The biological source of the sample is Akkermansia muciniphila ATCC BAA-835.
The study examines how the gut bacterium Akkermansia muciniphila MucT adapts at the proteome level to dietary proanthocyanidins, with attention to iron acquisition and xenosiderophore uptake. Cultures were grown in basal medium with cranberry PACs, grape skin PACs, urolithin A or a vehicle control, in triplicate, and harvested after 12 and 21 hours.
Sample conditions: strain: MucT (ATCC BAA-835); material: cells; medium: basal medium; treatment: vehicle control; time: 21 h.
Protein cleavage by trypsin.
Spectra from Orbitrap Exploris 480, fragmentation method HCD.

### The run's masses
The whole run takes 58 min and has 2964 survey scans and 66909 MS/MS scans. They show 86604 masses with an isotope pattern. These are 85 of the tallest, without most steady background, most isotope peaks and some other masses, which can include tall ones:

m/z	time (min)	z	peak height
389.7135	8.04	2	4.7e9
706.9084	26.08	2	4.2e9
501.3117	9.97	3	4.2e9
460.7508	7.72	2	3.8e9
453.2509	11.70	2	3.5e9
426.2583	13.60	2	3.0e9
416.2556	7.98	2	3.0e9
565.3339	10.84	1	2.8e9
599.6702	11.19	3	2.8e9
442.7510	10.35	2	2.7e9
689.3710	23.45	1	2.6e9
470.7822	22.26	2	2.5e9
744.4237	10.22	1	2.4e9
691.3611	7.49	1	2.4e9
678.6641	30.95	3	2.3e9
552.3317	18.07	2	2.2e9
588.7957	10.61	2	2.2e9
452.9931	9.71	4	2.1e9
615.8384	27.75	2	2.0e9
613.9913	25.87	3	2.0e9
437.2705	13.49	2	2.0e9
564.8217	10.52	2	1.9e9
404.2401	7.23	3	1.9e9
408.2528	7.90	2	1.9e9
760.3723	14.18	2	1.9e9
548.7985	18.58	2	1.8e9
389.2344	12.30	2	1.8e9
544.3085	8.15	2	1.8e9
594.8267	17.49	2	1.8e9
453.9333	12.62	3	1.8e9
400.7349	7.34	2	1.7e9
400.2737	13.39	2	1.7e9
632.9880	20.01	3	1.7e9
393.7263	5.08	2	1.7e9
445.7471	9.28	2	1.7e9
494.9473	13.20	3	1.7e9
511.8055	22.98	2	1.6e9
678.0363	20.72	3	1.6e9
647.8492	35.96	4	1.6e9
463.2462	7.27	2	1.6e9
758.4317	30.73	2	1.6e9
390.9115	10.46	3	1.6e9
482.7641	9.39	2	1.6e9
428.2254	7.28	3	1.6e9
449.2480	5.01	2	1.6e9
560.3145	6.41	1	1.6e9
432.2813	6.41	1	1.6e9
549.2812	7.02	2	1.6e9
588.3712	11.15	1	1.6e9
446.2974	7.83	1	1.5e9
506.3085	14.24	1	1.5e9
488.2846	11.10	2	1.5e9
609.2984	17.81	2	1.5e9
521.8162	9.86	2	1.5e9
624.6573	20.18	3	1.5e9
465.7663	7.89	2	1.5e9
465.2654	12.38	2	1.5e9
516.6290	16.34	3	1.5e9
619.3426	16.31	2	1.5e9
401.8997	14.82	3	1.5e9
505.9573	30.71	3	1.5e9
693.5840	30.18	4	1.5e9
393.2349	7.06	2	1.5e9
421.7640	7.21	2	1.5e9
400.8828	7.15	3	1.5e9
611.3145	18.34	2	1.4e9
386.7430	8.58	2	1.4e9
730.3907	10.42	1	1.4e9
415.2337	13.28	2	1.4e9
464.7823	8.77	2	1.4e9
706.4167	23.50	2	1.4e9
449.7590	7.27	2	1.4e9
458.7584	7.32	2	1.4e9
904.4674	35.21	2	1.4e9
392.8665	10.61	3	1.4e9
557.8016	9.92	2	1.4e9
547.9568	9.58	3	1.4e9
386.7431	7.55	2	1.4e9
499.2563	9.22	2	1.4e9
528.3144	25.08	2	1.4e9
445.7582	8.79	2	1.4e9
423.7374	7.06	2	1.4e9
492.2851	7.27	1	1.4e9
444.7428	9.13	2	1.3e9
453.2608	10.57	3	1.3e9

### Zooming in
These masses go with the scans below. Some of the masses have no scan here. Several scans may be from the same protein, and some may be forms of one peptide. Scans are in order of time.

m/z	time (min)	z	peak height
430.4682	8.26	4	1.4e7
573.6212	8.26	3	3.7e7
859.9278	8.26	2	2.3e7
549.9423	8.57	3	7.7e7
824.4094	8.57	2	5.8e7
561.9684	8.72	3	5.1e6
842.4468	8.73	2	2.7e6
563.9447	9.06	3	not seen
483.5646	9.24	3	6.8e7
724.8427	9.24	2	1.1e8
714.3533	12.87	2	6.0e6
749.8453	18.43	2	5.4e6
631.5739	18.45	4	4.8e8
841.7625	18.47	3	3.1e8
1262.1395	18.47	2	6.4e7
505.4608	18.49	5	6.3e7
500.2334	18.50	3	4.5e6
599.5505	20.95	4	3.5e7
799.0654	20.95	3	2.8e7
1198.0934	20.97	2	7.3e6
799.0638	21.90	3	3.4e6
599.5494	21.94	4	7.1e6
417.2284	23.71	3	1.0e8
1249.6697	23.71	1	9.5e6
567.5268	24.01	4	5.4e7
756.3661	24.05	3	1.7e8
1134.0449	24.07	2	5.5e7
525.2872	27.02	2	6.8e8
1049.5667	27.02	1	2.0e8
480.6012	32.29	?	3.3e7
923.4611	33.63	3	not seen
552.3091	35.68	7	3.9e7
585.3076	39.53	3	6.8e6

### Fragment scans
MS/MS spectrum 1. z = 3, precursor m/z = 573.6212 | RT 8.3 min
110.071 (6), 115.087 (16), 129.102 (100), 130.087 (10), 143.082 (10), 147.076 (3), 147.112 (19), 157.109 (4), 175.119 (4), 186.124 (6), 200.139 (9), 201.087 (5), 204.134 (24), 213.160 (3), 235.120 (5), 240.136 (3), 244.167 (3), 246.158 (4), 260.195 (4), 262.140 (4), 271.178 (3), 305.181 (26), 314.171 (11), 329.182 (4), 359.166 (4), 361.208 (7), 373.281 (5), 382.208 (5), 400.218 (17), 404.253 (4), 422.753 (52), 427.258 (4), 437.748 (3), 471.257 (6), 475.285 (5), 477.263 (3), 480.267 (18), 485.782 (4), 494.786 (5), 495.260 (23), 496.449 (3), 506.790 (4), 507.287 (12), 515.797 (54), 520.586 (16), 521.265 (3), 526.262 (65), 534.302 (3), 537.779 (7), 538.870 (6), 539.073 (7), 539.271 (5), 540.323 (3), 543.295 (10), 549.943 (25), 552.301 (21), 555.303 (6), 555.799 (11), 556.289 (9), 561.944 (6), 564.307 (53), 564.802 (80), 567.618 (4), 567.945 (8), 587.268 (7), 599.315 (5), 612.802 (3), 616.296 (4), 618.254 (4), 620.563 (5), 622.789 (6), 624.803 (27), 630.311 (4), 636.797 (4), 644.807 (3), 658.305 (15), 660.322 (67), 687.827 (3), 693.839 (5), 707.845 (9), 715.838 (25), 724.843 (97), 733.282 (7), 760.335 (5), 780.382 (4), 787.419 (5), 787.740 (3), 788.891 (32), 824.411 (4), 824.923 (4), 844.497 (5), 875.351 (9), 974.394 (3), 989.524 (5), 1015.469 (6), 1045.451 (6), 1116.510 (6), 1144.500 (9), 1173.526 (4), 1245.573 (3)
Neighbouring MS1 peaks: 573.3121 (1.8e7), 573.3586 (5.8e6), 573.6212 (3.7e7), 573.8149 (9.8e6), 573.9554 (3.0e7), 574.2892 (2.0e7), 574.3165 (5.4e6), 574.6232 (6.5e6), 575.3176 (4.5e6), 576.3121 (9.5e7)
Likeliest peptide: AAKEAC[+71.0371]DDGRGVAVTGK
ID confidence: 90%
Peak assignments: 115.087 a2; 129.102 y1-18; 130.087 y1-17; 143.082 b2; 147.112 y1; 186.124 y2-18; 200.139 internal AK; 201.087 internal EA; 204.134 y2; 271.178 b3; 305.181 y3; 329.182 internal AKE; 382.208 b4-18; 400.218 b4; 404.253 y4; 422.753 y9^2+; 471.257 b5; 475.285 y5; 480.267 y10^2+; 526.262 y15^3+; 537.779 y11^2+; 549.943 y16^3+; 567.618 p-18^3+; 567.945 p-17^3+; 616.296 y12-17^2+; 622.789 b12^2+; 624.803 y12^2+; 658.305 b13^2+; 660.322 y13^2+; 707.845 b14^2+; 715.838 y14-18^2+; 724.843 y14^2+; 760.335 b7; 780.382 y15-17^2+; 788.891 y15^2+; 824.411 y16^2+; 844.497 y9; 875.351 b8

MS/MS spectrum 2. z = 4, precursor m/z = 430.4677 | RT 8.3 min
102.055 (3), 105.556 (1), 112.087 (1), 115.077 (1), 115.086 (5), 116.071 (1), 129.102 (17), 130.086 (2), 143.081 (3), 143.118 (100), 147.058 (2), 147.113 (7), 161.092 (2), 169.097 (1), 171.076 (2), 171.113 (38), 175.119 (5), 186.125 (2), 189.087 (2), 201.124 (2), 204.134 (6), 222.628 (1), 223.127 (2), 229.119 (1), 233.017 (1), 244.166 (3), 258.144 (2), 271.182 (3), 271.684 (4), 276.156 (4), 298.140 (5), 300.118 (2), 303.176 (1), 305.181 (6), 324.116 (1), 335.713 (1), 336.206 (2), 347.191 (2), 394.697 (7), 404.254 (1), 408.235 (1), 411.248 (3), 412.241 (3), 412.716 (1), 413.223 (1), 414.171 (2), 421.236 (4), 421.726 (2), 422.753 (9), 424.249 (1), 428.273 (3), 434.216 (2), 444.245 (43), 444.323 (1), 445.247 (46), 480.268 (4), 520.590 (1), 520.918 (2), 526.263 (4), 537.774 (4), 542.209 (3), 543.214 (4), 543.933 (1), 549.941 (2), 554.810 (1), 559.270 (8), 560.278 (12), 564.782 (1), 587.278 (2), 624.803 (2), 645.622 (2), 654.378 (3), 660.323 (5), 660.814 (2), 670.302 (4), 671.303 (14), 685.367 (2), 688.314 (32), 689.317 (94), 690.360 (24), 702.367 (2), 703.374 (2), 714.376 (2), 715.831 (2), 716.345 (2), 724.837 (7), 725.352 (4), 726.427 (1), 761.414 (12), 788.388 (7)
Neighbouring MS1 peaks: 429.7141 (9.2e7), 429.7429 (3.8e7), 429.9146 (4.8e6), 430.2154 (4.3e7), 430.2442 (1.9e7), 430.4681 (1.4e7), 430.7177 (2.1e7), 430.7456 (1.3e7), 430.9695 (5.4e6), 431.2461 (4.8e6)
Likeliest peptide: AAKEAC[+71.0371]DDGRGVAVTGK
ID confidence: 40%
Peak assignments: 102.055 E immonium; 112.087 R-17 immonium; 115.086 a2; 129.102 y1-18; 130.086 y1-17; 143.081 b2; 147.113 y1; 186.125 y2-18; 204.134 y2; 305.181 y3; 404.254 y4; 422.753 y9^2+; 480.268 y10^2+; 526.263 y15^3+; 537.774 y11^2+; 549.941 y16^3+; 624.803 y12^2+; 660.323 y13^2+; 715.831 y14-18^2+; 724.837 y14^2+

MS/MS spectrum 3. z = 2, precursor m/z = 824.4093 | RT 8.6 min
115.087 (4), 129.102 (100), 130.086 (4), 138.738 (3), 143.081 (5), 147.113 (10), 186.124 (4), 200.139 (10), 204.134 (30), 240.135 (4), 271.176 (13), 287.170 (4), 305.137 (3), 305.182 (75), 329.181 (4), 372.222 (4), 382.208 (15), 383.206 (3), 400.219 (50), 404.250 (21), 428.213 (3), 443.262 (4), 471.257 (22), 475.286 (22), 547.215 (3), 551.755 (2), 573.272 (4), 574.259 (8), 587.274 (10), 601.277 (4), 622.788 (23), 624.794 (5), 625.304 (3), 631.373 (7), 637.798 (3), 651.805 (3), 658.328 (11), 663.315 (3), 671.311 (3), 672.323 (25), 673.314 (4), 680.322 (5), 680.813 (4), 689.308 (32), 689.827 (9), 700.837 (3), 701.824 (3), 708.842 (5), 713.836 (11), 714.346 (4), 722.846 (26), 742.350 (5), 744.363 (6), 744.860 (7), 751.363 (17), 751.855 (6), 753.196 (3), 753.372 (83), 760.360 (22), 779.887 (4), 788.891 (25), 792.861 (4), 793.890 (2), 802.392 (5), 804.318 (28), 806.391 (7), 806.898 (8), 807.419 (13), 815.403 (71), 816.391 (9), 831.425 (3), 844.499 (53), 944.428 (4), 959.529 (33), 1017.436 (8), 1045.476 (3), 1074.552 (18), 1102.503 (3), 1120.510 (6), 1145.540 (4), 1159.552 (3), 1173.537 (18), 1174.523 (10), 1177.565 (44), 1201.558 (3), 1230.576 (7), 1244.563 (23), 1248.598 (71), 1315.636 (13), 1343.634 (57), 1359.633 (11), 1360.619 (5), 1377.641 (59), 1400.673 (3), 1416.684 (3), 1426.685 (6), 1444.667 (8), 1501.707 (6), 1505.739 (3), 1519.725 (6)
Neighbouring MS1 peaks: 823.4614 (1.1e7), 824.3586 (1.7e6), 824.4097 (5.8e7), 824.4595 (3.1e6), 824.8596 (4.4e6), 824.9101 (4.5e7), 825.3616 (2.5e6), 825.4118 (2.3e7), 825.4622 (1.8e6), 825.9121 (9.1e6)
Relative to scan 1, this peptide measures about 71.04 Da lighter. Recurring here: that scan's b4, b5, y1, y2, y3, y4, y5 and y9. Moved by the same mass, divided by the ion's charge: that scan's b8 to 804.318, b12^2+ to 587.274, b13^2+ to 622.788, b14^2+ to 672.323, y15^2+ to 753.372.
Likeliest peptide: AAKEACDDGRGVAVTGK
ID confidence: 99%
Peak assignments: 115.087 a2; 129.102 y1-18; 130.086 y1-17; 143.081 b2; 147.113 y1; 186.124 y2-18; 200.139 internal AK; 204.134 y2; 271.176 b3; 287.170 y3-18; 305.182 y3; 329.181 internal AKE; 372.222 a4; 382.208 b4-18; 400.219 b4; 404.250 y4; 443.262 a5; 471.257 b5; 475.286 y5; 574.259 b6; 587.274 b12^2+; 622.788 b13^2+; 631.373 y7; 663.315 b14-18^2+; 672.323 b14^2+; 680.322 y14-18^2+; 680.813 y14-17^2+; 713.836 b15-18^2+; 722.846 b15^2+; 742.350 b16-18^2+; 744.363 y15-18^2+; 744.860 y15-17^2+; 751.363 b16^2+; 753.372 y15^2+; 779.887 y16-18^2+; 788.891 y16^2+; 804.318 b8; 815.403 p-18^2+; 844.499 y9; 959.529 y10; 1017.436 b10; 1074.552 y11; 1145.540 a12; 1159.552 y12-18; 1173.537 b12; 1177.565 y12; 1244.563 b13; 1248.598 y13; 1315.636 a14; 1343.634 b14; 1359.633 y14-18; 1360.619 y14-17; 1377.641 y14; 1426.685 b15-18; 1501.707 b16; 1505.739 y15

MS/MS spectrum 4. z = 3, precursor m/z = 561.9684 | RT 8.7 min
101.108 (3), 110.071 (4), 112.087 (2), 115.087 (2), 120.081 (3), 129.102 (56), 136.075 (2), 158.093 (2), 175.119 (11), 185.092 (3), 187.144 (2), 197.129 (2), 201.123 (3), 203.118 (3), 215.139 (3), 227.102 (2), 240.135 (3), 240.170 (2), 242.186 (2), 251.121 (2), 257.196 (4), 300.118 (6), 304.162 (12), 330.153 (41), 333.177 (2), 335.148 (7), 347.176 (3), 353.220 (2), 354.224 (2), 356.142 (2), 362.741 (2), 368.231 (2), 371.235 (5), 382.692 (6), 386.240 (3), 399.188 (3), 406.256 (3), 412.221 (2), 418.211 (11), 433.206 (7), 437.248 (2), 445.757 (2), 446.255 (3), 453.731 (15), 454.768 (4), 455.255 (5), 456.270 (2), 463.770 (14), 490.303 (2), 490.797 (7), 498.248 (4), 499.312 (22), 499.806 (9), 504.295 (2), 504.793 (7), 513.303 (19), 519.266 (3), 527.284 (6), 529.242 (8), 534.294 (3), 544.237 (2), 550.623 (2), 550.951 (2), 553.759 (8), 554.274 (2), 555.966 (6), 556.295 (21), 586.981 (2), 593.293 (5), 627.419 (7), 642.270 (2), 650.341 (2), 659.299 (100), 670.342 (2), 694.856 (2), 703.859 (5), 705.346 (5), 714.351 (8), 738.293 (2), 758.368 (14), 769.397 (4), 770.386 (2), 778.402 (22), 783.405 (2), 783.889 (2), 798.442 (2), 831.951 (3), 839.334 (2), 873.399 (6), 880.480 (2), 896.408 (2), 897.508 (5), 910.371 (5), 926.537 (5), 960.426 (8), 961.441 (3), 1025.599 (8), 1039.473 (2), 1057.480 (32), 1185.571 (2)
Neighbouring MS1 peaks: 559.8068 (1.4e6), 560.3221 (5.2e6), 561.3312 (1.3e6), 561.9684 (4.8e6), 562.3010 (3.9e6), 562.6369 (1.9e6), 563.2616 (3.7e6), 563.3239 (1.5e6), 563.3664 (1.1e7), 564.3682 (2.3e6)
Likeliest peptide: KKEIKPSDVPEEER
ID confidence: 99%
Peak assignments: 101.108 a1; 112.087 R-17 immonium; 129.102 b2^2+; 158.093 y1-17; 175.119 y1; 185.092 internal PS; 197.129 internal VP; 227.102 internal PE; 240.170 b2-17; 242.186 internal IK; 257.196 b2; 300.118 internal PSD; 304.162 y2; 330.153 y5^2+; 354.224 b6-17^2+; 356.142 internal PEE; 362.741 b6^2+; 368.231 b3-18; 386.240 b3; 399.188 internal PSDV; 406.256 b7^2+; 433.206 y3; 454.768 b8-18^2+; 455.255 b8-17^2+; 463.770 b8^2+; 504.295 b9-18^2+; 504.793 b9-17^2+; 513.303 b9^2+; 529.242 y9^2+; 544.237 y4-18; 555.966 p-18^3+; 556.295 p-17^3+; 593.293 y10^2+; 627.419 b5; 642.270 y5-17; 659.299 y5; 705.346 y12-18^2+; 714.351 y12^2+; 758.368 y6; 769.397 y13-18^2+; 778.402 y13^2+; 873.399 y7; 926.537 b8; 960.426 y8; 1025.599 b9; 1039.473 y9-18; 1057.480 y9; 1185.571 y10

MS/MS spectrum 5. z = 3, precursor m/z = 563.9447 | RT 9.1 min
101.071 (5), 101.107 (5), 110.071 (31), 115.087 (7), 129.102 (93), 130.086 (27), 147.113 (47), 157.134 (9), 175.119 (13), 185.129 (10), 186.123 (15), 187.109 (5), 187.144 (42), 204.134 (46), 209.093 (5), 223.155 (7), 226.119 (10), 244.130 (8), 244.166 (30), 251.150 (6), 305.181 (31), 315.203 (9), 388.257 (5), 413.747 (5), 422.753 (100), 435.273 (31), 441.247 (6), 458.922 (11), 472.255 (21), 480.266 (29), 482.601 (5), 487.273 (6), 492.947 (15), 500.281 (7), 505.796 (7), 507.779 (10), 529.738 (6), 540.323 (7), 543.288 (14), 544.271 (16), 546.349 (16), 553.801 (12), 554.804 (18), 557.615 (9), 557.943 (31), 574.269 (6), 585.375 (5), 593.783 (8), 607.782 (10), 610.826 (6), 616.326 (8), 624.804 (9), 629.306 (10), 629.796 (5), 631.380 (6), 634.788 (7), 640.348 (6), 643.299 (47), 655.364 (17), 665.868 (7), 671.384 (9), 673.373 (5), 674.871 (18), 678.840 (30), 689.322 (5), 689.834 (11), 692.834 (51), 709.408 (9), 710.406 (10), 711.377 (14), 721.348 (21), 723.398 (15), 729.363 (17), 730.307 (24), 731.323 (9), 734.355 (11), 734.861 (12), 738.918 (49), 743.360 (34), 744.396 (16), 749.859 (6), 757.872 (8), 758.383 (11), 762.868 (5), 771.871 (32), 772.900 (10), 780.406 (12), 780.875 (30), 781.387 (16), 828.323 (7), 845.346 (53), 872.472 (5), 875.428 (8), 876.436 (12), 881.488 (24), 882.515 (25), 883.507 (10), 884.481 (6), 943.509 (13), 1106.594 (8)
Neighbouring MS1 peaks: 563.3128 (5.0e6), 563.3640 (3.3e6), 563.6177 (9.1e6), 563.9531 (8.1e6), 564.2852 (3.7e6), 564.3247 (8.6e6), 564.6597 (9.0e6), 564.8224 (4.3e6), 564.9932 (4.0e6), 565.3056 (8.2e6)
Compared with scan 3, this peptide measures about 42.01 Da heavier. Recurring here: scan 3's y1, y2, y3 and y7.
Likeliest peptide: AAK[+42.0106]EACDDGRGVAVTGK
ID confidence: 80%
Also possible: [+42.0106]-AAKEACDDGRGVAVTGK (prob. 15%)
The peaks do not settle the modification site.
Peak assignments (top candidate): 101.107 K immonium; 115.087 a2; 129.102 y1-18; 130.086 y1-17; 147.113 y1; 186.123 y2-18; 187.109 y2-17; 204.134 y2; 305.181 y3; 413.747 y9-18^2+; 422.753 y9^2+; 480.266 y10^2+; 557.943 p-18^3+; 624.804 y13^2+; 631.380 y7; 634.788 b13-18^2+; 689.322 y14^2+; 828.323 b8-18
Probable second peptide in the scan: TIKKNPQGLAHDAAVK (3+, m/z 564.32): 388.257 y4; 585.375 b5; 711.377 y7; 881.488 y9; 1106.594 y11

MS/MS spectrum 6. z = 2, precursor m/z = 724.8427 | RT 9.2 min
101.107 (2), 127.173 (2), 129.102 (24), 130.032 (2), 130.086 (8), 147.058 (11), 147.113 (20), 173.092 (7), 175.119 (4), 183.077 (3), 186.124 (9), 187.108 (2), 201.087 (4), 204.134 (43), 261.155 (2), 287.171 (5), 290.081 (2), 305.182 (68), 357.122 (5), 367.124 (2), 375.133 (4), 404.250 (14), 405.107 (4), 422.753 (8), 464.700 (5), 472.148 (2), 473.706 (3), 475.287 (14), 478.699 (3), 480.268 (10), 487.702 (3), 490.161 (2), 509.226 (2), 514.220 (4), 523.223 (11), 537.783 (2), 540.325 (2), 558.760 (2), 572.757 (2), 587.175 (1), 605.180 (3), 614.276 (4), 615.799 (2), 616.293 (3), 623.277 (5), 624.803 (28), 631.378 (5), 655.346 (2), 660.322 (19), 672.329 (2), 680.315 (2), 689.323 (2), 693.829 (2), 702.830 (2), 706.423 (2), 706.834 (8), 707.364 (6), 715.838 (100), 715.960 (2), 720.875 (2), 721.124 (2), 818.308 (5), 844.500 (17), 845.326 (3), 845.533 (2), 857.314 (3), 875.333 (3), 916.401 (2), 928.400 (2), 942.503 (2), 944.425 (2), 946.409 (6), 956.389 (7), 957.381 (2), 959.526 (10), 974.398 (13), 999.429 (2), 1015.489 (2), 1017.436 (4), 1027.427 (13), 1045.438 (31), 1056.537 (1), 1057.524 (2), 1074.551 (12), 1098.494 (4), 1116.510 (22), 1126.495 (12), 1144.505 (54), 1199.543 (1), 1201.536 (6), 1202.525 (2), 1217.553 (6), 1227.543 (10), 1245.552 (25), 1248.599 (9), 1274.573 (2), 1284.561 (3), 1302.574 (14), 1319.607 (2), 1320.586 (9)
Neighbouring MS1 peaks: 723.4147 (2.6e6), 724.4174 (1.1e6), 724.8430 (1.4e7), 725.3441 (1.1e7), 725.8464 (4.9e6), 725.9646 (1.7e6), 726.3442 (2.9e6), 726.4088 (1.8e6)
Against scan 1, this peptide measures about 270.17 Da lighter. Shared peaks include that scan's y4, y5, y9, y9^2+, y10^2+, y11^2+, y12^2+ and y13^2+. Moved by the same mass, divided by the ion's charge: scan 1's b5 to 201.087 (b2 here), b7 to 490.161 (b4 here), b12^2+ to 487.702 (b9^2+ here), b13^2+ to 523.223 (b10^2+ here), b14^2+ to 572.757 (b11^2+ here).
Likeliest peptide: EAC[+71.0371]DDGRGVAVTGK
ID confidence: 90%
Peak assignments: 101.107 K immonium; 129.102 y1-18; 130.086 y1-17; 147.113 y1; 173.092 a2; 183.077 b2-18; 186.124 y2-18; 187.108 y2-17; 201.087 b2; 204.134 y2; 287.171 y3-18; 290.081 internal C[+71.0371]D; 305.182 y3; 357.122 b3-18; 375.133 b3; 404.250 y4; 405.107 internal C[+71.0371]DD; 422.753 y9^2+; 472.148 b4-18; 475.287 y5; 478.699 b9-18^2+; 480.268 y10^2+; 487.702 b9^2+; 490.161 b4; 514.220 b10-18^2+; 523.223 b10^2+; 537.783 y11^2+; 572.757 b11^2+; 587.175 b5-18; 614.276 b12-18^2+; 615.799 y12-18^2+; 616.293 y12-17^2+; 623.277 b12^2+; 624.803 y12^2+; 631.378 y7; 660.322 y13^2+; 715.838 p-18^2+; 818.308 b7; 844.500 y9; 857.314 b8-18; 875.333 b8; 942.503 y10-17; 946.409 a9; 956.389 b9-18; 957.381 b9-17; 959.526 y10; 974.398 b9; 1017.436 a10; 1027.427 b10-18; 1045.438 b10; 1056.537 y11-18; 1057.524 y11-17; 1074.551 y11; 1116.510 a11; 1126.495 b11-18; 1144.505 b11; 1217.553 a12; 1227.543 b12-18; 1245.552 b12; 1248.599 y12; 1274.573 a13; 1284.561 b13-18; 1302.574 b13

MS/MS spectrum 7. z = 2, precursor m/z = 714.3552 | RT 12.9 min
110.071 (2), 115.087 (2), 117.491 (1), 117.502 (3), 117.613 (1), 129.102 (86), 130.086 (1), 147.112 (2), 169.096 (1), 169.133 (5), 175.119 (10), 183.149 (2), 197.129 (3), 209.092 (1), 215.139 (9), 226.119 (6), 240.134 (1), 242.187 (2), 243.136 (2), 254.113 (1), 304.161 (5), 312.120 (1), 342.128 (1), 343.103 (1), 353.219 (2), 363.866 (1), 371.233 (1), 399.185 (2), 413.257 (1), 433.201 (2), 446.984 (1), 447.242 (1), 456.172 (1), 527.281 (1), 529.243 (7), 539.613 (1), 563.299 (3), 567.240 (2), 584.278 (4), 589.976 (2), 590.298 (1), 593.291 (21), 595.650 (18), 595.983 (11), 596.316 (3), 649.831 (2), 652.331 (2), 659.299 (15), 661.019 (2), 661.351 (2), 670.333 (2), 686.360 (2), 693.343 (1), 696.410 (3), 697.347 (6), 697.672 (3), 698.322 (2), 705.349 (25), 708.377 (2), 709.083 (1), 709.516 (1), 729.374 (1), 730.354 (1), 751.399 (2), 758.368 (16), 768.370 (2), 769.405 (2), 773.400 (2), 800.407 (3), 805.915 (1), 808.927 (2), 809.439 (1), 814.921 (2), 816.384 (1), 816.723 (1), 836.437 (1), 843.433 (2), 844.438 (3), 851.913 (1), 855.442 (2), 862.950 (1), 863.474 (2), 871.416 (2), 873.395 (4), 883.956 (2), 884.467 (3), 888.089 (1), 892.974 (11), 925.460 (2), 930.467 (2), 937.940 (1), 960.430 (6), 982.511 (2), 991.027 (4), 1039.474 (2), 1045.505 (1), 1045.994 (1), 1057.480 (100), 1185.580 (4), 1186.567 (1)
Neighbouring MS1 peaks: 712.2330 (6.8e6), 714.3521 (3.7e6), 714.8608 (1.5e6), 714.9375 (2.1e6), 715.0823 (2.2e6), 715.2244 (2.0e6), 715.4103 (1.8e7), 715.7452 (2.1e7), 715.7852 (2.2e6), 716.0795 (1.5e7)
Against scan 4, the neutral mass is about 256.19 Da lighter. Shared peaks include scan 4's y5, y6, y7, y8, y9, y9^2+, y10 and y10^2+. Shifted by that mass: scan 4's b5 to 371.233 (b3 here), b9 to 769.405 (b7 here).
Likeliest peptide: EIKPSDVPEEER
ID confidence: 99%
Peak assignments: 169.133 internal VP-28; 175.119 y1; 197.129 internal VP; 215.139 a2; 242.187 internal IK; 243.136 b2; 304.161 y2; 353.219 b3-18; 371.233 b3; 399.185 internal PSDV; 433.201 y3; 529.243 y9^2+; 584.278 y10-18^2+; 593.291 y10^2+; 649.831 y11^2+; 652.331 b6-18; 659.299 y5; 670.333 b6; 705.349 p-18^2+; 751.399 b7-18; 758.368 y6; 769.405 b7; 873.395 y7; 960.430 y8; 1039.474 y9-18; 1057.480 y9; 1185.580 y10

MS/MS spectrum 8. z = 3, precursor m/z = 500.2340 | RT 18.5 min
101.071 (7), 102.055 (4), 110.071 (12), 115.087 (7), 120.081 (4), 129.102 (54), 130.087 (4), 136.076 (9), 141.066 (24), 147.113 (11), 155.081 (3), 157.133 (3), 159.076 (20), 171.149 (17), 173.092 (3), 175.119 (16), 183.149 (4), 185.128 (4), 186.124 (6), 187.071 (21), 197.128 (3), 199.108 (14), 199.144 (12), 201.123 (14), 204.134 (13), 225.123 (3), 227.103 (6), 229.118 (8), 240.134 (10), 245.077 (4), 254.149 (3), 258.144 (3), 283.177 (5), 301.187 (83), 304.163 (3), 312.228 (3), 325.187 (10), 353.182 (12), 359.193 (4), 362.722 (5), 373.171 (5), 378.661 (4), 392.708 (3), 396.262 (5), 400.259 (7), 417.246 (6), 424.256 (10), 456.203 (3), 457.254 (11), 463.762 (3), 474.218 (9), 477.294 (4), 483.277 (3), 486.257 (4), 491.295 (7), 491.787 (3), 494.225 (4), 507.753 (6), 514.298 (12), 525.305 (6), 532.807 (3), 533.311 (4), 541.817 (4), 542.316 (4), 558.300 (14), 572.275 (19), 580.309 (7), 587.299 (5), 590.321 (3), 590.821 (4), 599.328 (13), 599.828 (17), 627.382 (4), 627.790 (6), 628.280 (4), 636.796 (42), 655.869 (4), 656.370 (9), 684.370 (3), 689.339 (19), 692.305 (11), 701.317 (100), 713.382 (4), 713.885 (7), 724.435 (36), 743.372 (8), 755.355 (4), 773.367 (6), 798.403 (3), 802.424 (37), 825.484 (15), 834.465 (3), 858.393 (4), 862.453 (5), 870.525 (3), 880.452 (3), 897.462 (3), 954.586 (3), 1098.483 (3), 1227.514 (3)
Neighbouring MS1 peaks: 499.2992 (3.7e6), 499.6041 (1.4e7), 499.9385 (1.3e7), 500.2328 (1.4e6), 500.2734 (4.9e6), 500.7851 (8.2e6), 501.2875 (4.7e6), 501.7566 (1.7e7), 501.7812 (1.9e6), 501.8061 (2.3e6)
Likeliest peptide: PEEERDYYLER
ID confidence: 99%
Peak assignments: 102.055 E immonium; 136.076 Y immonium; 175.119 y1; 199.108 a2; 227.103 b2; 304.163 y2; 378.661 b6^2+; 417.246 y3; 494.225 p-18^3+; 507.753 y7^2+; 572.275 y8^2+; 580.309 y4; 627.790 y9-18^2+; 628.280 y9-17^2+; 636.796 y9^2+; 692.305 y10-18^2+; 701.317 y10^2+; 743.372 y5; 858.393 y6

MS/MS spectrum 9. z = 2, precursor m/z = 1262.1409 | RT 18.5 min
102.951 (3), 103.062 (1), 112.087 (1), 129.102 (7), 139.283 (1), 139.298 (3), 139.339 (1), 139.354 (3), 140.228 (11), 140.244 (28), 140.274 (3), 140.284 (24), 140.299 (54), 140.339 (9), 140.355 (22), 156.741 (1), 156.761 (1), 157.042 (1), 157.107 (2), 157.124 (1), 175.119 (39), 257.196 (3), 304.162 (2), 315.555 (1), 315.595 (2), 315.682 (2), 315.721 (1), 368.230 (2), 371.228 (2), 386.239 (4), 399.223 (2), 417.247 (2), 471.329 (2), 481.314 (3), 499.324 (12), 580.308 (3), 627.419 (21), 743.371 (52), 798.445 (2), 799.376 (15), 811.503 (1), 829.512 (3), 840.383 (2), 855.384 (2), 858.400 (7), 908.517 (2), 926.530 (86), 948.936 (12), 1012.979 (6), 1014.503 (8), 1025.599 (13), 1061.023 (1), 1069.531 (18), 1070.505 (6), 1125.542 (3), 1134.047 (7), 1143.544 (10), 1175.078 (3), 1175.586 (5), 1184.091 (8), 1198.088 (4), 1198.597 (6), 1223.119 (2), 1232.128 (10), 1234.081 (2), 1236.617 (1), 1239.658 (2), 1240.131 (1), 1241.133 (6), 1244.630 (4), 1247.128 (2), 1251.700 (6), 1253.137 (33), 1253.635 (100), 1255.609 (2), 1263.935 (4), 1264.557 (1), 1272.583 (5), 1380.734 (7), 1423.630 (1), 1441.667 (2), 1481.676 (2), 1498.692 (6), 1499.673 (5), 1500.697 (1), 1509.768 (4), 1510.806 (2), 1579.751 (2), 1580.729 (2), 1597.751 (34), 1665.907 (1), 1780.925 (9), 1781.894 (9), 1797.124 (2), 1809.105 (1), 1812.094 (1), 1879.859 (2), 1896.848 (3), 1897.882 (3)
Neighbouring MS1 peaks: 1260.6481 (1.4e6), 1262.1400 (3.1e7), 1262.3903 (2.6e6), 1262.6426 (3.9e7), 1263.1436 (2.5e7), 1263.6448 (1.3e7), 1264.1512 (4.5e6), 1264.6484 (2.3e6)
Against scan 4, this peptide measures about 839.38 Da heavier. Shared peaks include scan 4's b2, b3, b5, b8, b9, y1 and y2. Shifted by that mass, divided by the ion's charge: that scan's y3 to 1272.583 (y9 here), y5 to 1498.692 (y11 here), y6 to 1597.751 (y12 here), y9 to 1896.848 (y15 here), y9^2+ to 948.936 (y15^2+ here).
Likeliest peptide: KKEIKPSDVPEEERDYYLER
ID confidence: 99%
Peak assignments: 112.087 R-17 immonium; 157.107 y1-18; 175.119 y1; 257.196 b2; 304.162 y2; 368.230 b3-18; 371.228 internal KEI; 386.239 b3; 417.247 y3; 471.329 a4; 481.314 b4-18; 499.324 b4; 580.308 y4; 627.419 b5; 743.371 y5; 799.376 y12^2+; 811.503 b7; 840.383 y6-18; 858.400 y6; 908.517 b8-18; 926.530 b8; 948.936 y15^2+; 1012.979 y16^2+; 1014.503 y7; 1025.599 b9; 1069.531 y17^2+; 1125.542 y8-18; 1134.047 y18^2+; 1143.544 y8; 1175.078 b19^2+; 1175.586 b19^2+ isotope; 1198.088 y19^2+; 1198.597 y19^2+ isotope; 1251.700 b11; 1253.137 p-18^2+; 1253.635 p-17^2+; 1272.583 y9; 1380.734 b12; 1498.692 y11; 1509.768 b13; 1579.751 y12-18; 1580.729 y12-17; 1597.751 y12; 1780.925 b15; 1896.848 y15

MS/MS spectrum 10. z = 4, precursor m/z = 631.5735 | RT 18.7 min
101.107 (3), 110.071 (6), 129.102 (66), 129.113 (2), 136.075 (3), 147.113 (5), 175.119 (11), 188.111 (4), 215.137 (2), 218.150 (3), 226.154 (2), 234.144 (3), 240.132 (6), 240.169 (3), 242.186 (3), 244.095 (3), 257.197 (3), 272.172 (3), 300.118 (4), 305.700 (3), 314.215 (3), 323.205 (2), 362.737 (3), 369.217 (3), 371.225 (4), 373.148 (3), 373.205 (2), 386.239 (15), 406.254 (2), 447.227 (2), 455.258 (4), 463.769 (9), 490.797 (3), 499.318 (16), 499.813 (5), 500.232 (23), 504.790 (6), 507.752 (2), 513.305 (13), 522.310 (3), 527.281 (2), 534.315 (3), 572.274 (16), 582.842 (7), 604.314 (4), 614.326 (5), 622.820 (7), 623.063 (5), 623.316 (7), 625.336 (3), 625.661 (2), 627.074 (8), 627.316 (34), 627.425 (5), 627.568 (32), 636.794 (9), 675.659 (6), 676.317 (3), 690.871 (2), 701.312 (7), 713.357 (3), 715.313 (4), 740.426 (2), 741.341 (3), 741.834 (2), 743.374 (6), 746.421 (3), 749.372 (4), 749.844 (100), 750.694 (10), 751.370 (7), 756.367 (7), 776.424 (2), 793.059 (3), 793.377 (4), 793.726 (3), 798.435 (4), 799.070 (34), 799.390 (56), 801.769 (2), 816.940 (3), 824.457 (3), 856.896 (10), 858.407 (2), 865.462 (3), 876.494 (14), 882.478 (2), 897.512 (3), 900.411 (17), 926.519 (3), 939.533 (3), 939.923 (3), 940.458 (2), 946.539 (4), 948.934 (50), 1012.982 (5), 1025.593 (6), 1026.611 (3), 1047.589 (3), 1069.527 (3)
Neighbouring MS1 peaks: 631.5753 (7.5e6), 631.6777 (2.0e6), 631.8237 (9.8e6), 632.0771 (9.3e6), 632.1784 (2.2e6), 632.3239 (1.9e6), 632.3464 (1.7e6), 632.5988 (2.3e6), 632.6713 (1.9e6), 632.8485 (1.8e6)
The same neutral mass as scan 9, at another charge and at about the same time. Recurring here: scan 9's b9, y1, y5, y6, y12^2+, y15^2+, y16^2+ and y17^2+.
Likeliest peptide: KKEIKPSDVPEEERDYYLER
ID confidence: 99%
Peak assignments: 101.107 a1; 129.102 b2^2+; 129.113 R immonium; 136.075 Y immonium; 175.119 y1; 226.154 internal KP; 240.169 b2-17; 242.186 internal IK; 257.197 b2; 300.118 internal PSD; 305.700 b5-17^2+; 314.215 b5^2+; 362.737 b6^2+; 369.217 b3-17; 386.239 b3; 406.254 b7^2+; 455.258 b8-17^2+; 463.769 b8^2+; 499.318 b4; 500.232 y11^3+; 504.790 b9-17^2+; 507.752 y7^2+; 513.305 b9^2+; 572.274 y8^2+; 627.074 p-18^4+; 627.316 p-17^4+; 627.425 b5; 627.568 p-17^4+ isotope; 636.794 y9^2+; 675.659 y16^3+; 690.871 b12^2+; 701.312 y10^2+; 713.357 y17^3+; 741.341 y11-17^2+; 743.374 y5; 749.844 y11^2+; 756.367 y18^3+; 799.070 y19^3+; 799.390 y12^2+; 856.896 y13^2+; 858.407 y6; 900.411 y14^2+; 926.519 b8; 939.923 y15-18^2+; 948.934 y15^2+; 1012.982 y16^2+; 1025.593 b9; 1069.527 y17^2+

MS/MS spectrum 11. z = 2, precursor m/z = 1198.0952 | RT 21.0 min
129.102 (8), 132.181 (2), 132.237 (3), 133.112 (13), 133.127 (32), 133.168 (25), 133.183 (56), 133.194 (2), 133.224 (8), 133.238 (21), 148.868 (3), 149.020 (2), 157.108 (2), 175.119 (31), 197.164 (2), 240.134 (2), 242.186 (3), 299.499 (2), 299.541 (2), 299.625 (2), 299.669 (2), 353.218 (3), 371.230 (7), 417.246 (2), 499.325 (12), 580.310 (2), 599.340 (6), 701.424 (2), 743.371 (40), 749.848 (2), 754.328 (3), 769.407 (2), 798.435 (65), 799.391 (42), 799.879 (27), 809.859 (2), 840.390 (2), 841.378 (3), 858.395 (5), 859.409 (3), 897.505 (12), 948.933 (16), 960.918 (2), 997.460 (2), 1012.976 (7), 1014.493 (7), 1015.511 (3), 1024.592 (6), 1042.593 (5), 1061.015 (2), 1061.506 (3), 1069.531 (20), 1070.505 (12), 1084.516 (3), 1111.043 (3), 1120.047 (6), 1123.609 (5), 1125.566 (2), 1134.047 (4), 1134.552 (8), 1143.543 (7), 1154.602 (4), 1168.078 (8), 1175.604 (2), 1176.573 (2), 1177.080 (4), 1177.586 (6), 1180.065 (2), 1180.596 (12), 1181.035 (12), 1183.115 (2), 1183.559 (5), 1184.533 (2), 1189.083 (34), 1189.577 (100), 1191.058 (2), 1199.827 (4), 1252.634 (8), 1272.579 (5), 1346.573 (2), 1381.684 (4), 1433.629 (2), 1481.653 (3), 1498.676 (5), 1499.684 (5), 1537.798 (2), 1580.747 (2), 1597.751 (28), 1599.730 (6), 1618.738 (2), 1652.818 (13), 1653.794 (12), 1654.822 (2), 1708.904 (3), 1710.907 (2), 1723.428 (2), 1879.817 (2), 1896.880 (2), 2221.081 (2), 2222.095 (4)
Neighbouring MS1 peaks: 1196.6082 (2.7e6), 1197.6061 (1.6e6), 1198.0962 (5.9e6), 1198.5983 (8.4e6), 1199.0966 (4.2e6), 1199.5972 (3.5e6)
Compared with scan 10, this peptide measures about 128.09 Da lighter. Recurring here: that scan's y1, y5, y6, y11^2+, y12^2+, y15^2+, y16^2+ and y17^2+. Shifted by that mass: scan 10's b4 to 371.230 (b3 here), b5 to 499.325 (b4 here), b8 to 798.435 (b7 here), b9 to 897.505 (b8 here).
Likeliest peptide: KEIKPSDVPEEERDYYLER
ID confidence: 99%
Peak assignments: 157.108 y1-18; 175.119 y1; 240.134 b2-18; 242.186 internal IK; 353.218 b3-18; 371.230 b3; 417.246 y3; 499.325 b4; 580.310 y4; 743.371 y5; 749.848 y11^2+; 769.407 b13^2+; 798.435 b7; 799.391 y12^2+; 840.390 y6-18; 841.378 y6-17; 858.395 y6; 897.505 b8; 948.933 y15^2+; 997.460 y7-17; 1012.976 y16^2+; 1014.493 y7; 1061.015 y17-17^2+; 1069.531 y17^2+; 1111.043 b18^2+; 1123.609 b10; 1134.047 y18^2+; 1134.552 y18^2+ isotope; 1143.543 y8; 1189.083 p-18^2+; 1189.577 p-17^2+; 1252.634 b11; 1272.579 y9; 1381.684 b12; 1481.653 y11-17; 1498.676 y11; 1499.684 y11 isotope; 1537.798 b13; 1580.747 y12-17; 1597.751 y12; 1652.818 b14; 1879.817 y15-17; 1896.880 y15; 2221.081 b18; 2222.095 b18 isotope

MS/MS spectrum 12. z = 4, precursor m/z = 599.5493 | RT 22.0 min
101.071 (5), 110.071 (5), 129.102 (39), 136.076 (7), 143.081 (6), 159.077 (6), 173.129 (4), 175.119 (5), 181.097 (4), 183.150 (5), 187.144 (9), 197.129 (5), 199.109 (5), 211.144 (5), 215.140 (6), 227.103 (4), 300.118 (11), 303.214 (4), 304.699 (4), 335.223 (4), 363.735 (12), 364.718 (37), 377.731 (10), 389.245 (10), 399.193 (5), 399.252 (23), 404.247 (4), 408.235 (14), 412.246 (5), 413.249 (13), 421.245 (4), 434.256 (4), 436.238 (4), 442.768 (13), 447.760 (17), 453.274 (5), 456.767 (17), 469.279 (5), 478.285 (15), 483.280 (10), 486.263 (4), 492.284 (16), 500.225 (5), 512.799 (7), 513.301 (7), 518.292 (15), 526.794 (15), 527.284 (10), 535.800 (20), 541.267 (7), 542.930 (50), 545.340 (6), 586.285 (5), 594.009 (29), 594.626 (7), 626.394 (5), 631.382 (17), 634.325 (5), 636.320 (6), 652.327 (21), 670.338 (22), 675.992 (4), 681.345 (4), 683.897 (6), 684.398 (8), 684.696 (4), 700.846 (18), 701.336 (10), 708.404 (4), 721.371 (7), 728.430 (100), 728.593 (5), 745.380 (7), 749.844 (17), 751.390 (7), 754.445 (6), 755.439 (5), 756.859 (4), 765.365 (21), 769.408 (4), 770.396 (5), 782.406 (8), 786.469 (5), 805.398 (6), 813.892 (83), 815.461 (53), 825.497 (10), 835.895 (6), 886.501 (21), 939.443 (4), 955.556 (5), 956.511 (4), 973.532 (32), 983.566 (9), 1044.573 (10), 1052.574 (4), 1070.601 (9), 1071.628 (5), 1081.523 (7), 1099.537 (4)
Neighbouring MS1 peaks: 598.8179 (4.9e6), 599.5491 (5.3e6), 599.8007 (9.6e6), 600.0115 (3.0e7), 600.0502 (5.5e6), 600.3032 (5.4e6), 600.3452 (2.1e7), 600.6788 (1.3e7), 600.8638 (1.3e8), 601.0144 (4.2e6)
Likeliest peptide: EIKPSDVPEEERDYYLERK
ID confidence: 99%
Peak assignments: 129.102 y1-18; 136.076 Y immonium; 215.140 a2; 300.118 internal PSD; 303.214 y2; 436.238 y6^2+; 542.930 y12^3+; 545.340 y4; 636.320 y9^2+; 652.327 b6-18; 670.338 b6; 700.846 y10^2+; 708.404 y5; 756.859 y11-17^2+; 765.365 y11^2+; 769.408 b7; 813.892 y12^2+

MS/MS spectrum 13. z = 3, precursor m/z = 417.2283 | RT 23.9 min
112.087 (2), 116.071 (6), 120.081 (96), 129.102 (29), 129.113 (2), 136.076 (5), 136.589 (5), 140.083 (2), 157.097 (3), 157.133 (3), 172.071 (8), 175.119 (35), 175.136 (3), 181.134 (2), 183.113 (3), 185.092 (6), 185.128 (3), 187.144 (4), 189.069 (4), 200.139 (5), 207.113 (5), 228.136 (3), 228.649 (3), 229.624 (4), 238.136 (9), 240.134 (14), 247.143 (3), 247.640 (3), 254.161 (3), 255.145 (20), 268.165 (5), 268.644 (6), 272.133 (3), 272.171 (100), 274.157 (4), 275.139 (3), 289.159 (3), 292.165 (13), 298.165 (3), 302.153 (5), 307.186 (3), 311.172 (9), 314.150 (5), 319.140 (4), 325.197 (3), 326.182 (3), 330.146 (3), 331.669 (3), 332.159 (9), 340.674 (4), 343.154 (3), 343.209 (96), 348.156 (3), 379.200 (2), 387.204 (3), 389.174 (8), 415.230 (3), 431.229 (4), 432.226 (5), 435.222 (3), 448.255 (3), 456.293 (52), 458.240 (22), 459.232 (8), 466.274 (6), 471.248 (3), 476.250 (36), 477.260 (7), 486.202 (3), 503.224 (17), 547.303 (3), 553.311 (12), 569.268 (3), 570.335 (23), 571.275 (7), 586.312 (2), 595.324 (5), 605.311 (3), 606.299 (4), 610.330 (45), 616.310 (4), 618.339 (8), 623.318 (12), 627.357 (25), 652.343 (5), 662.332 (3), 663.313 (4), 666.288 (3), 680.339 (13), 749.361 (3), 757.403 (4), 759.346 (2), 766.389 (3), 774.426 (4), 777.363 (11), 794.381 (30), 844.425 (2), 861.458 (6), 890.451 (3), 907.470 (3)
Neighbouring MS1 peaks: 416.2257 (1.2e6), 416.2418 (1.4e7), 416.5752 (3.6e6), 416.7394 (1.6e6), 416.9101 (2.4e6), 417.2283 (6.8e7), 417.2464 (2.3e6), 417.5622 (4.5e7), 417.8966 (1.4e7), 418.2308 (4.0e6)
Likeliest peptide: KYPSFGNLAPR
ID confidence: 99%
Peak assignments: 112.087 R-17 immonium; 120.081 F immonium; 129.113 R immonium; 136.076 Y immonium; 136.589 y2^2+; 157.097 internal PS-28; 157.133 internal LA-28; 172.071 internal GN; 175.119 y1; 185.092 internal PS; 185.128 internal LA; 200.139 internal NL-28; 228.136 internal NL; 228.649 y4^2+; 229.624 b4-18^2+; 254.161 y2-18; 255.145 y2-17; 272.171 y2; 274.157 b2-18; 275.139 b2-17; 292.165 b2; 319.140 internal FGN; 325.197 y3-18; 326.182 y3-17; 330.146 internal YPS-18; 331.669 b6-18^2+; 332.159 b6-17^2+; 340.674 b6^2+; 343.209 y3; 348.156 internal YPS; 379.200 y7-17^2+; 431.229 y8^2+; 432.226 internal FGNL; 448.255 a4; 456.293 y4; 458.240 b4-18; 471.248 y9-17^2+; 476.250 b4; 503.224 internal PSFGN; 553.311 y5-17; 570.335 y5; 595.324 a5; 605.311 b5-18; 610.330 y6-17; 616.310 internal PSFGNL; 623.318 b5; 627.357 y6; 652.343 a6; 662.332 b6-18; 663.313 b6-17; 680.339 b6; 757.403 y7-17; 766.389 a7; 774.426 y7; 777.363 b7-17; 794.381 b7; 844.425 y8-17; 861.458 y8; 907.470 b8

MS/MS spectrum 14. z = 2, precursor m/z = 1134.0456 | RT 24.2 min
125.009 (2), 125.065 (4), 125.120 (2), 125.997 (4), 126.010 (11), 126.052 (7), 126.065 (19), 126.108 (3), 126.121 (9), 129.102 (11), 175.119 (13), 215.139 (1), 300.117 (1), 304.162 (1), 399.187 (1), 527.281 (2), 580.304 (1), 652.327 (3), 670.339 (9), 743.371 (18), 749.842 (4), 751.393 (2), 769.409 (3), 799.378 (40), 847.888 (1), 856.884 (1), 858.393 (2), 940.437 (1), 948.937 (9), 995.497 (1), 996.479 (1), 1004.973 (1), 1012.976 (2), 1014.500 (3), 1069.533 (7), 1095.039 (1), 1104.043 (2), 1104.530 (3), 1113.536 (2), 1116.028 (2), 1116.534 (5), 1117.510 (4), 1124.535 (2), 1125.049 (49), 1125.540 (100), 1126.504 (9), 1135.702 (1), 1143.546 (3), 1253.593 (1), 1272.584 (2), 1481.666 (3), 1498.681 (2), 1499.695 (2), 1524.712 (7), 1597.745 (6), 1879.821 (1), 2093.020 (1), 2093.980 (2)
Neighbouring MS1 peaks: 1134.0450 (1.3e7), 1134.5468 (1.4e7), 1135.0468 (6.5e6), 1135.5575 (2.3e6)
Compared with scan 12, the neutral mass is about 128.09 Da lighter. The peaks in common include that scan's b6 and b7. Shifted by that mass, divided by the ion's charge: that scan's y2 to 175.119 (y1 here), y5 to 580.304 (y4 here), y12^2+ to 749.842 (y11^2+ here).
Likeliest peptide: EIKPSDVPEEERDYYLER
ID confidence: 99%
Peak assignments: 175.119 y1; 215.139 a2; 300.117 internal PSD; 304.162 y2; 399.187 internal PSDV; 580.304 y4; 652.327 b6-18; 670.339 b6; 743.371 y5; 749.842 y11^2+; 751.393 b7-18; 769.409 b7; 799.378 y12^2+; 847.888 y13-18^2+; 856.884 y13^2+; 858.393 y6; 948.937 y15^2+; 995.497 b9; 996.479 y7-18; 1012.976 y16^2+; 1014.500 y7; 1069.533 y17^2+; 1124.535 b10; 1125.049 p-18^2+; 1125.540 p-17^2+; 1126.504 y8-17; 1143.546 y8; 1253.593 b11; 1272.584 y9; 1481.666 y11-17; 1498.681 y11; 1499.695 y11 isotope; 1524.712 b13; 1597.745 y12; 1879.821 y15-17

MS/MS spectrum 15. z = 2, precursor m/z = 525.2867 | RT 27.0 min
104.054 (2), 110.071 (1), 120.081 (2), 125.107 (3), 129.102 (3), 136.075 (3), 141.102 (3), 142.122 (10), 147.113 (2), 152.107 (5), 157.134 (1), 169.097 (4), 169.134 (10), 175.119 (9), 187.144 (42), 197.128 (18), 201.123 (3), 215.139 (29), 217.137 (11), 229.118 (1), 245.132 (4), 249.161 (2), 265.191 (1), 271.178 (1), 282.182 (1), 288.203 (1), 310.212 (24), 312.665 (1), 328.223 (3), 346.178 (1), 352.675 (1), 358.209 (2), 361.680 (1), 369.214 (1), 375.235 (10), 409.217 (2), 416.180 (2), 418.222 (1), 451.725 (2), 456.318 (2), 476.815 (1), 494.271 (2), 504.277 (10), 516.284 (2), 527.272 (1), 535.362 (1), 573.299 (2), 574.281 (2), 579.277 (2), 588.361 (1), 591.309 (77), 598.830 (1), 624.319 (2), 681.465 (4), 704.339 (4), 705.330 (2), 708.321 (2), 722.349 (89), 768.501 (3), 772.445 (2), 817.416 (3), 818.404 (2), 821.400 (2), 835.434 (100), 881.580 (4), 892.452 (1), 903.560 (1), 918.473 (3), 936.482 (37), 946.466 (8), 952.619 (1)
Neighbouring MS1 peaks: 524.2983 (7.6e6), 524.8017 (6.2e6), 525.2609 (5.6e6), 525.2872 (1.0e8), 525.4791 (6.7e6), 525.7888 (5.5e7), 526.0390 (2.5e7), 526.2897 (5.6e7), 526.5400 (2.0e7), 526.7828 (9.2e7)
Likeliest peptide: LTLMSESLR
ID confidence: 99%
Peak assignments: 104.054 M immonium; 175.119 y1; 187.144 a2; 197.128 b2-18; 201.123 internal SL; 215.139 b2; 217.137 internal LM-28; 245.132 internal LM; 271.178 y2-17; 288.203 y2; 310.212 b3-18; 328.223 b3; 346.178 internal TLM; 352.675 y6-18^2+; 358.209 y3-17; 361.680 y6^2+; 375.235 y3; 409.217 y7-18^2+; 418.222 y7^2+; 504.277 y4; 516.284 p-18^2+; 573.299 y5-18; 574.281 y5-17; 591.309 y5; 704.339 y6-18; 705.330 y6-17; 722.349 y6; 817.416 y7-18; 818.404 y7-17; 835.434 y7; 918.473 y8-18; 936.482 y8

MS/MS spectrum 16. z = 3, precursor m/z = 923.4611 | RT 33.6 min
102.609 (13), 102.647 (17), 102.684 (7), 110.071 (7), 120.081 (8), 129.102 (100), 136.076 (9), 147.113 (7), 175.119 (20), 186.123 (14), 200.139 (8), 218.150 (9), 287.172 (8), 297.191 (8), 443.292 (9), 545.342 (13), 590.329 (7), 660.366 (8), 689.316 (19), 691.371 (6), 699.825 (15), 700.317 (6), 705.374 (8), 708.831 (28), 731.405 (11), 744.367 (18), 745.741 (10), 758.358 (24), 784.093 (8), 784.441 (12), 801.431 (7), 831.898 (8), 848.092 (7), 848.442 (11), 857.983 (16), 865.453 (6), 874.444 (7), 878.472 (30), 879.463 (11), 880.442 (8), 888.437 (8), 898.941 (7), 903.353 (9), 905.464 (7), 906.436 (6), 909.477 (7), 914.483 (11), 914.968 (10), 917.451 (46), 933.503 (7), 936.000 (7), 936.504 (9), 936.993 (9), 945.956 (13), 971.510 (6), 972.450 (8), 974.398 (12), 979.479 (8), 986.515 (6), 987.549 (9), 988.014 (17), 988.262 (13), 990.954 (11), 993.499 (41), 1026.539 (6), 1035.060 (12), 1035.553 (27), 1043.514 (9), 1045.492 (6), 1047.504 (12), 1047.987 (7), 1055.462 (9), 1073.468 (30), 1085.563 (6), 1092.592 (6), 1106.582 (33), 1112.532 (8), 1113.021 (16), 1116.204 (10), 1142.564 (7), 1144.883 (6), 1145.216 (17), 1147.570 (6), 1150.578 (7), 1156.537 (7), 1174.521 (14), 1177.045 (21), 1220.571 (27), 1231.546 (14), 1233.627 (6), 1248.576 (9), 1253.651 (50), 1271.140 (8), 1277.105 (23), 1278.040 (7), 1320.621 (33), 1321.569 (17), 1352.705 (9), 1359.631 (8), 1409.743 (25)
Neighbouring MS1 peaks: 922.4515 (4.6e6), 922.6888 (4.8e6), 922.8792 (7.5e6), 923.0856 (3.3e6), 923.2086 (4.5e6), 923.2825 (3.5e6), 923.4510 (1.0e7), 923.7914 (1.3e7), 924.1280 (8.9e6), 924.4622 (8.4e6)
Likeliest peptide: EACDDGRGVAVTGKGVFLDFADEIKR
ID confidence: 99%
Peak assignments: 120.081 F immonium; 175.119 y1; 186.123 internal GK; 200.139 y3-17^2+; 287.172 internal TGK; 545.342 y4; 660.366 y5; 699.825 b15-18^2+; 700.317 b15-17^2+; 705.374 y12^2+; 708.831 b15^2+; 731.405 y6; 758.358 b16^2+; 831.898 b17^2+; 878.472 y7; 880.442 y25^3+; 888.437 b18^2+; 903.353 b9; 917.451 p-18^3+; 933.503 y17^2+; 945.956 b19^2+; 974.398 b10; 993.499 y8; 1055.462 b11-18; 1073.468 b11; 1106.582 y9; 1112.532 b22^2+; 1174.521 b12; 1177.045 b23^2+; 1231.546 b13; 1253.651 y10; 1352.705 y11; 1359.631 b14; 1409.743 y12

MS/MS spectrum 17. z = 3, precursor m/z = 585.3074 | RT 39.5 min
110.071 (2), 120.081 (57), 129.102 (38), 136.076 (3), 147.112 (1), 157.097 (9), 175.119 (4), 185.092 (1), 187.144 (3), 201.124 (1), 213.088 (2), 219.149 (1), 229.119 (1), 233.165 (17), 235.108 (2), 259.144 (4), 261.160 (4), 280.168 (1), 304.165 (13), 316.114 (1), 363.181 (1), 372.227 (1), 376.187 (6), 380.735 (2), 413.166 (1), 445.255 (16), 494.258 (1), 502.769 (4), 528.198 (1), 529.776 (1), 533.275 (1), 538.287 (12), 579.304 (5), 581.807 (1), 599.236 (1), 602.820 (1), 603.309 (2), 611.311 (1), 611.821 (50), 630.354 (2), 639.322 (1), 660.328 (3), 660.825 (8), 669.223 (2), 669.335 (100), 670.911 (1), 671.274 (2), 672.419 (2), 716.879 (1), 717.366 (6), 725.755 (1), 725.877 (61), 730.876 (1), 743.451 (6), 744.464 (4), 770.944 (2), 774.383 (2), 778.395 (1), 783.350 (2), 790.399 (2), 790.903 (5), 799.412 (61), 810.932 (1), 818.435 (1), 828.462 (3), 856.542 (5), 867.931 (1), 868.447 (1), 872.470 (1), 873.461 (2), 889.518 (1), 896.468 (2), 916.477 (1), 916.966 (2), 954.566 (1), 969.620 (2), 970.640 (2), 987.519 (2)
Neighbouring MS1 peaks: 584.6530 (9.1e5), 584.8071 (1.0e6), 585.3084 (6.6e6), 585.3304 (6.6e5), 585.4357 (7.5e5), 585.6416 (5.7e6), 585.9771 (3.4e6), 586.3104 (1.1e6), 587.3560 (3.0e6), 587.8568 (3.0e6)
Likeliest peptide: GVFLDFADEIKRMGR
ID confidence: 99%
Peak assignments: 120.081 F immonium; 129.102 a2; 157.097 b2; 175.119 y1; 201.124 internal LD-28; 229.119 internal LD; 233.165 internal FL-28; 261.160 internal FL; 304.165 b3; 316.114 internal ADE; 363.181 y3; 376.187 internal FLD; 380.735 y6^2+; 445.255 y7^2+; 494.258 y8-17^2+; 502.769 y8^2+; 529.776 y9-17^2+; 533.275 y13^3+; 538.287 y9^2+; 579.304 p-18^3+; 602.820 y10-18^2+; 603.309 y10-17^2+; 611.821 y10^2+; 630.354 y5-17; 660.328 y11-18^2+; 660.825 y11-17^2+; 669.335 y11^2+; 716.879 y12-18^2+; 717.366 y12-17^2+; 725.877 y12^2+; 790.399 b14^2+; 790.903 y13-17^2+; 799.412 y13^2+; 872.470 y7-17

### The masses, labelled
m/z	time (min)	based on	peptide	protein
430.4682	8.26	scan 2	AAKEAC[+71.0371]DDGRGVAVTGK (only a guess)	succinate dehydrogenase (B2UQS9), if the peptide is right
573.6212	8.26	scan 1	AAKEAC[+71.0371]DDGRGVAVTGK	succinate dehydrogenase (B2UQS9)
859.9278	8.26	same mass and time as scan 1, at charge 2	AAKEAC[+71.0371]DDGRGVAVTGK	succinate dehydrogenase (B2UQS9)
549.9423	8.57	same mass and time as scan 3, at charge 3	AAKEACDDGRGVAVTGK	succinate dehydrogenase (B2UQS9)
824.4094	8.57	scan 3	AAKEACDDGRGVAVTGK	succinate dehydrogenase (B2UQS9)
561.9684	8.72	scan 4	KKEIKPSDVPEEER	succinate dehydrogenase (B2UQS9)
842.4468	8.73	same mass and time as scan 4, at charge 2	KKEIKPSDVPEEER	succinate dehydrogenase (B2UQS9)
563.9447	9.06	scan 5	AAK[+42.0106]EACDDGRGVAVTGK (site uncertain)	succinate dehydrogenase (B2UQS9)
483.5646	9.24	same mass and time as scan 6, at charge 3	EAC[+71.0371]DDGRGVAVTGK	succinate dehydrogenase (B2UQS9)
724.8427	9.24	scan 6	EAC[+71.0371]DDGRGVAVTGK	succinate dehydrogenase (B2UQS9)
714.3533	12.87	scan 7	EIKPSDVPEEER	succinate dehydrogenase (B2UQS9)
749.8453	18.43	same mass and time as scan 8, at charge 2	PEEERDYYLER	succinate dehydrogenase (B2UQS9)
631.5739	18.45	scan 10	KKEIKPSDVPEEERDYYLER	succinate dehydrogenase (B2UQS9)
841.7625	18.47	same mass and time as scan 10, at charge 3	KKEIKPSDVPEEERDYYLER	succinate dehydrogenase (B2UQS9)
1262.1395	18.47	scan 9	KKEIKPSDVPEEERDYYLER	succinate dehydrogenase (B2UQS9)
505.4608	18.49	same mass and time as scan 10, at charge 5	KKEIKPSDVPEEERDYYLER	succinate dehydrogenase (B2UQS9)
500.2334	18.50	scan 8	PEEERDYYLER	succinate dehydrogenase (B2UQS9)
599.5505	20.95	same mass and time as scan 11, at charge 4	KEIKPSDVPEEERDYYLER	succinate dehydrogenase (B2UQS9)
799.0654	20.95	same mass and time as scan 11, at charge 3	KEIKPSDVPEEERDYYLER	succinate dehydrogenase (B2UQS9)
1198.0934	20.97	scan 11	KEIKPSDVPEEERDYYLER	succinate dehydrogenase (B2UQS9)
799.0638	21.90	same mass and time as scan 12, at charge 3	EIKPSDVPEEERDYYLERK	succinate dehydrogenase (B2UQS9)
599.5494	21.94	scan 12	EIKPSDVPEEERDYYLERK	succinate dehydrogenase (B2UQS9)
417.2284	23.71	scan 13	KYPSFGNLAPR	succinate dehydrogenase (B2UQS9)
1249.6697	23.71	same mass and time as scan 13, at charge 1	KYPSFGNLAPR	succinate dehydrogenase (B2UQS9)
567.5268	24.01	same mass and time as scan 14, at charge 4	EIKPSDVPEEERDYYLER	succinate dehydrogenase (B2UQS9)
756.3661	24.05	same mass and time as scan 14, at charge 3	EIKPSDVPEEERDYYLER	succinate dehydrogenase (B2UQS9)
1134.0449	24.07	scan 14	EIKPSDVPEEERDYYLER	succinate dehydrogenase (B2UQS9)
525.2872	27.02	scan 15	LTLMSESLR	succinate dehydrogenase (B2UQS9)
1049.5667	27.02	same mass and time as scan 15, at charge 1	LTLMSESLR	succinate dehydrogenase (B2UQS9)
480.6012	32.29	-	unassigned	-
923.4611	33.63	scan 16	EACDDGRGVAVTGKGVFLDFADEIKR	succinate dehydrogenase (B2UQS9)
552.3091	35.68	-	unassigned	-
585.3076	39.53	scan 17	GVFLDFADEIKRMGR	succinate dehydrogenase (B2UQS9)

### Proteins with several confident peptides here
- Scans 1, 3, 4, 5, 6, 7, 8, 9, 10, 11, 12, 13, 14, 15, 16 and 17: 13 peptides of succinate dehydrogenase (Amuc_0985, B2UQS9). These scans cover residues 288-296, 315-345 and 351-382 of its 652 residues. Scan 2 may belong here too.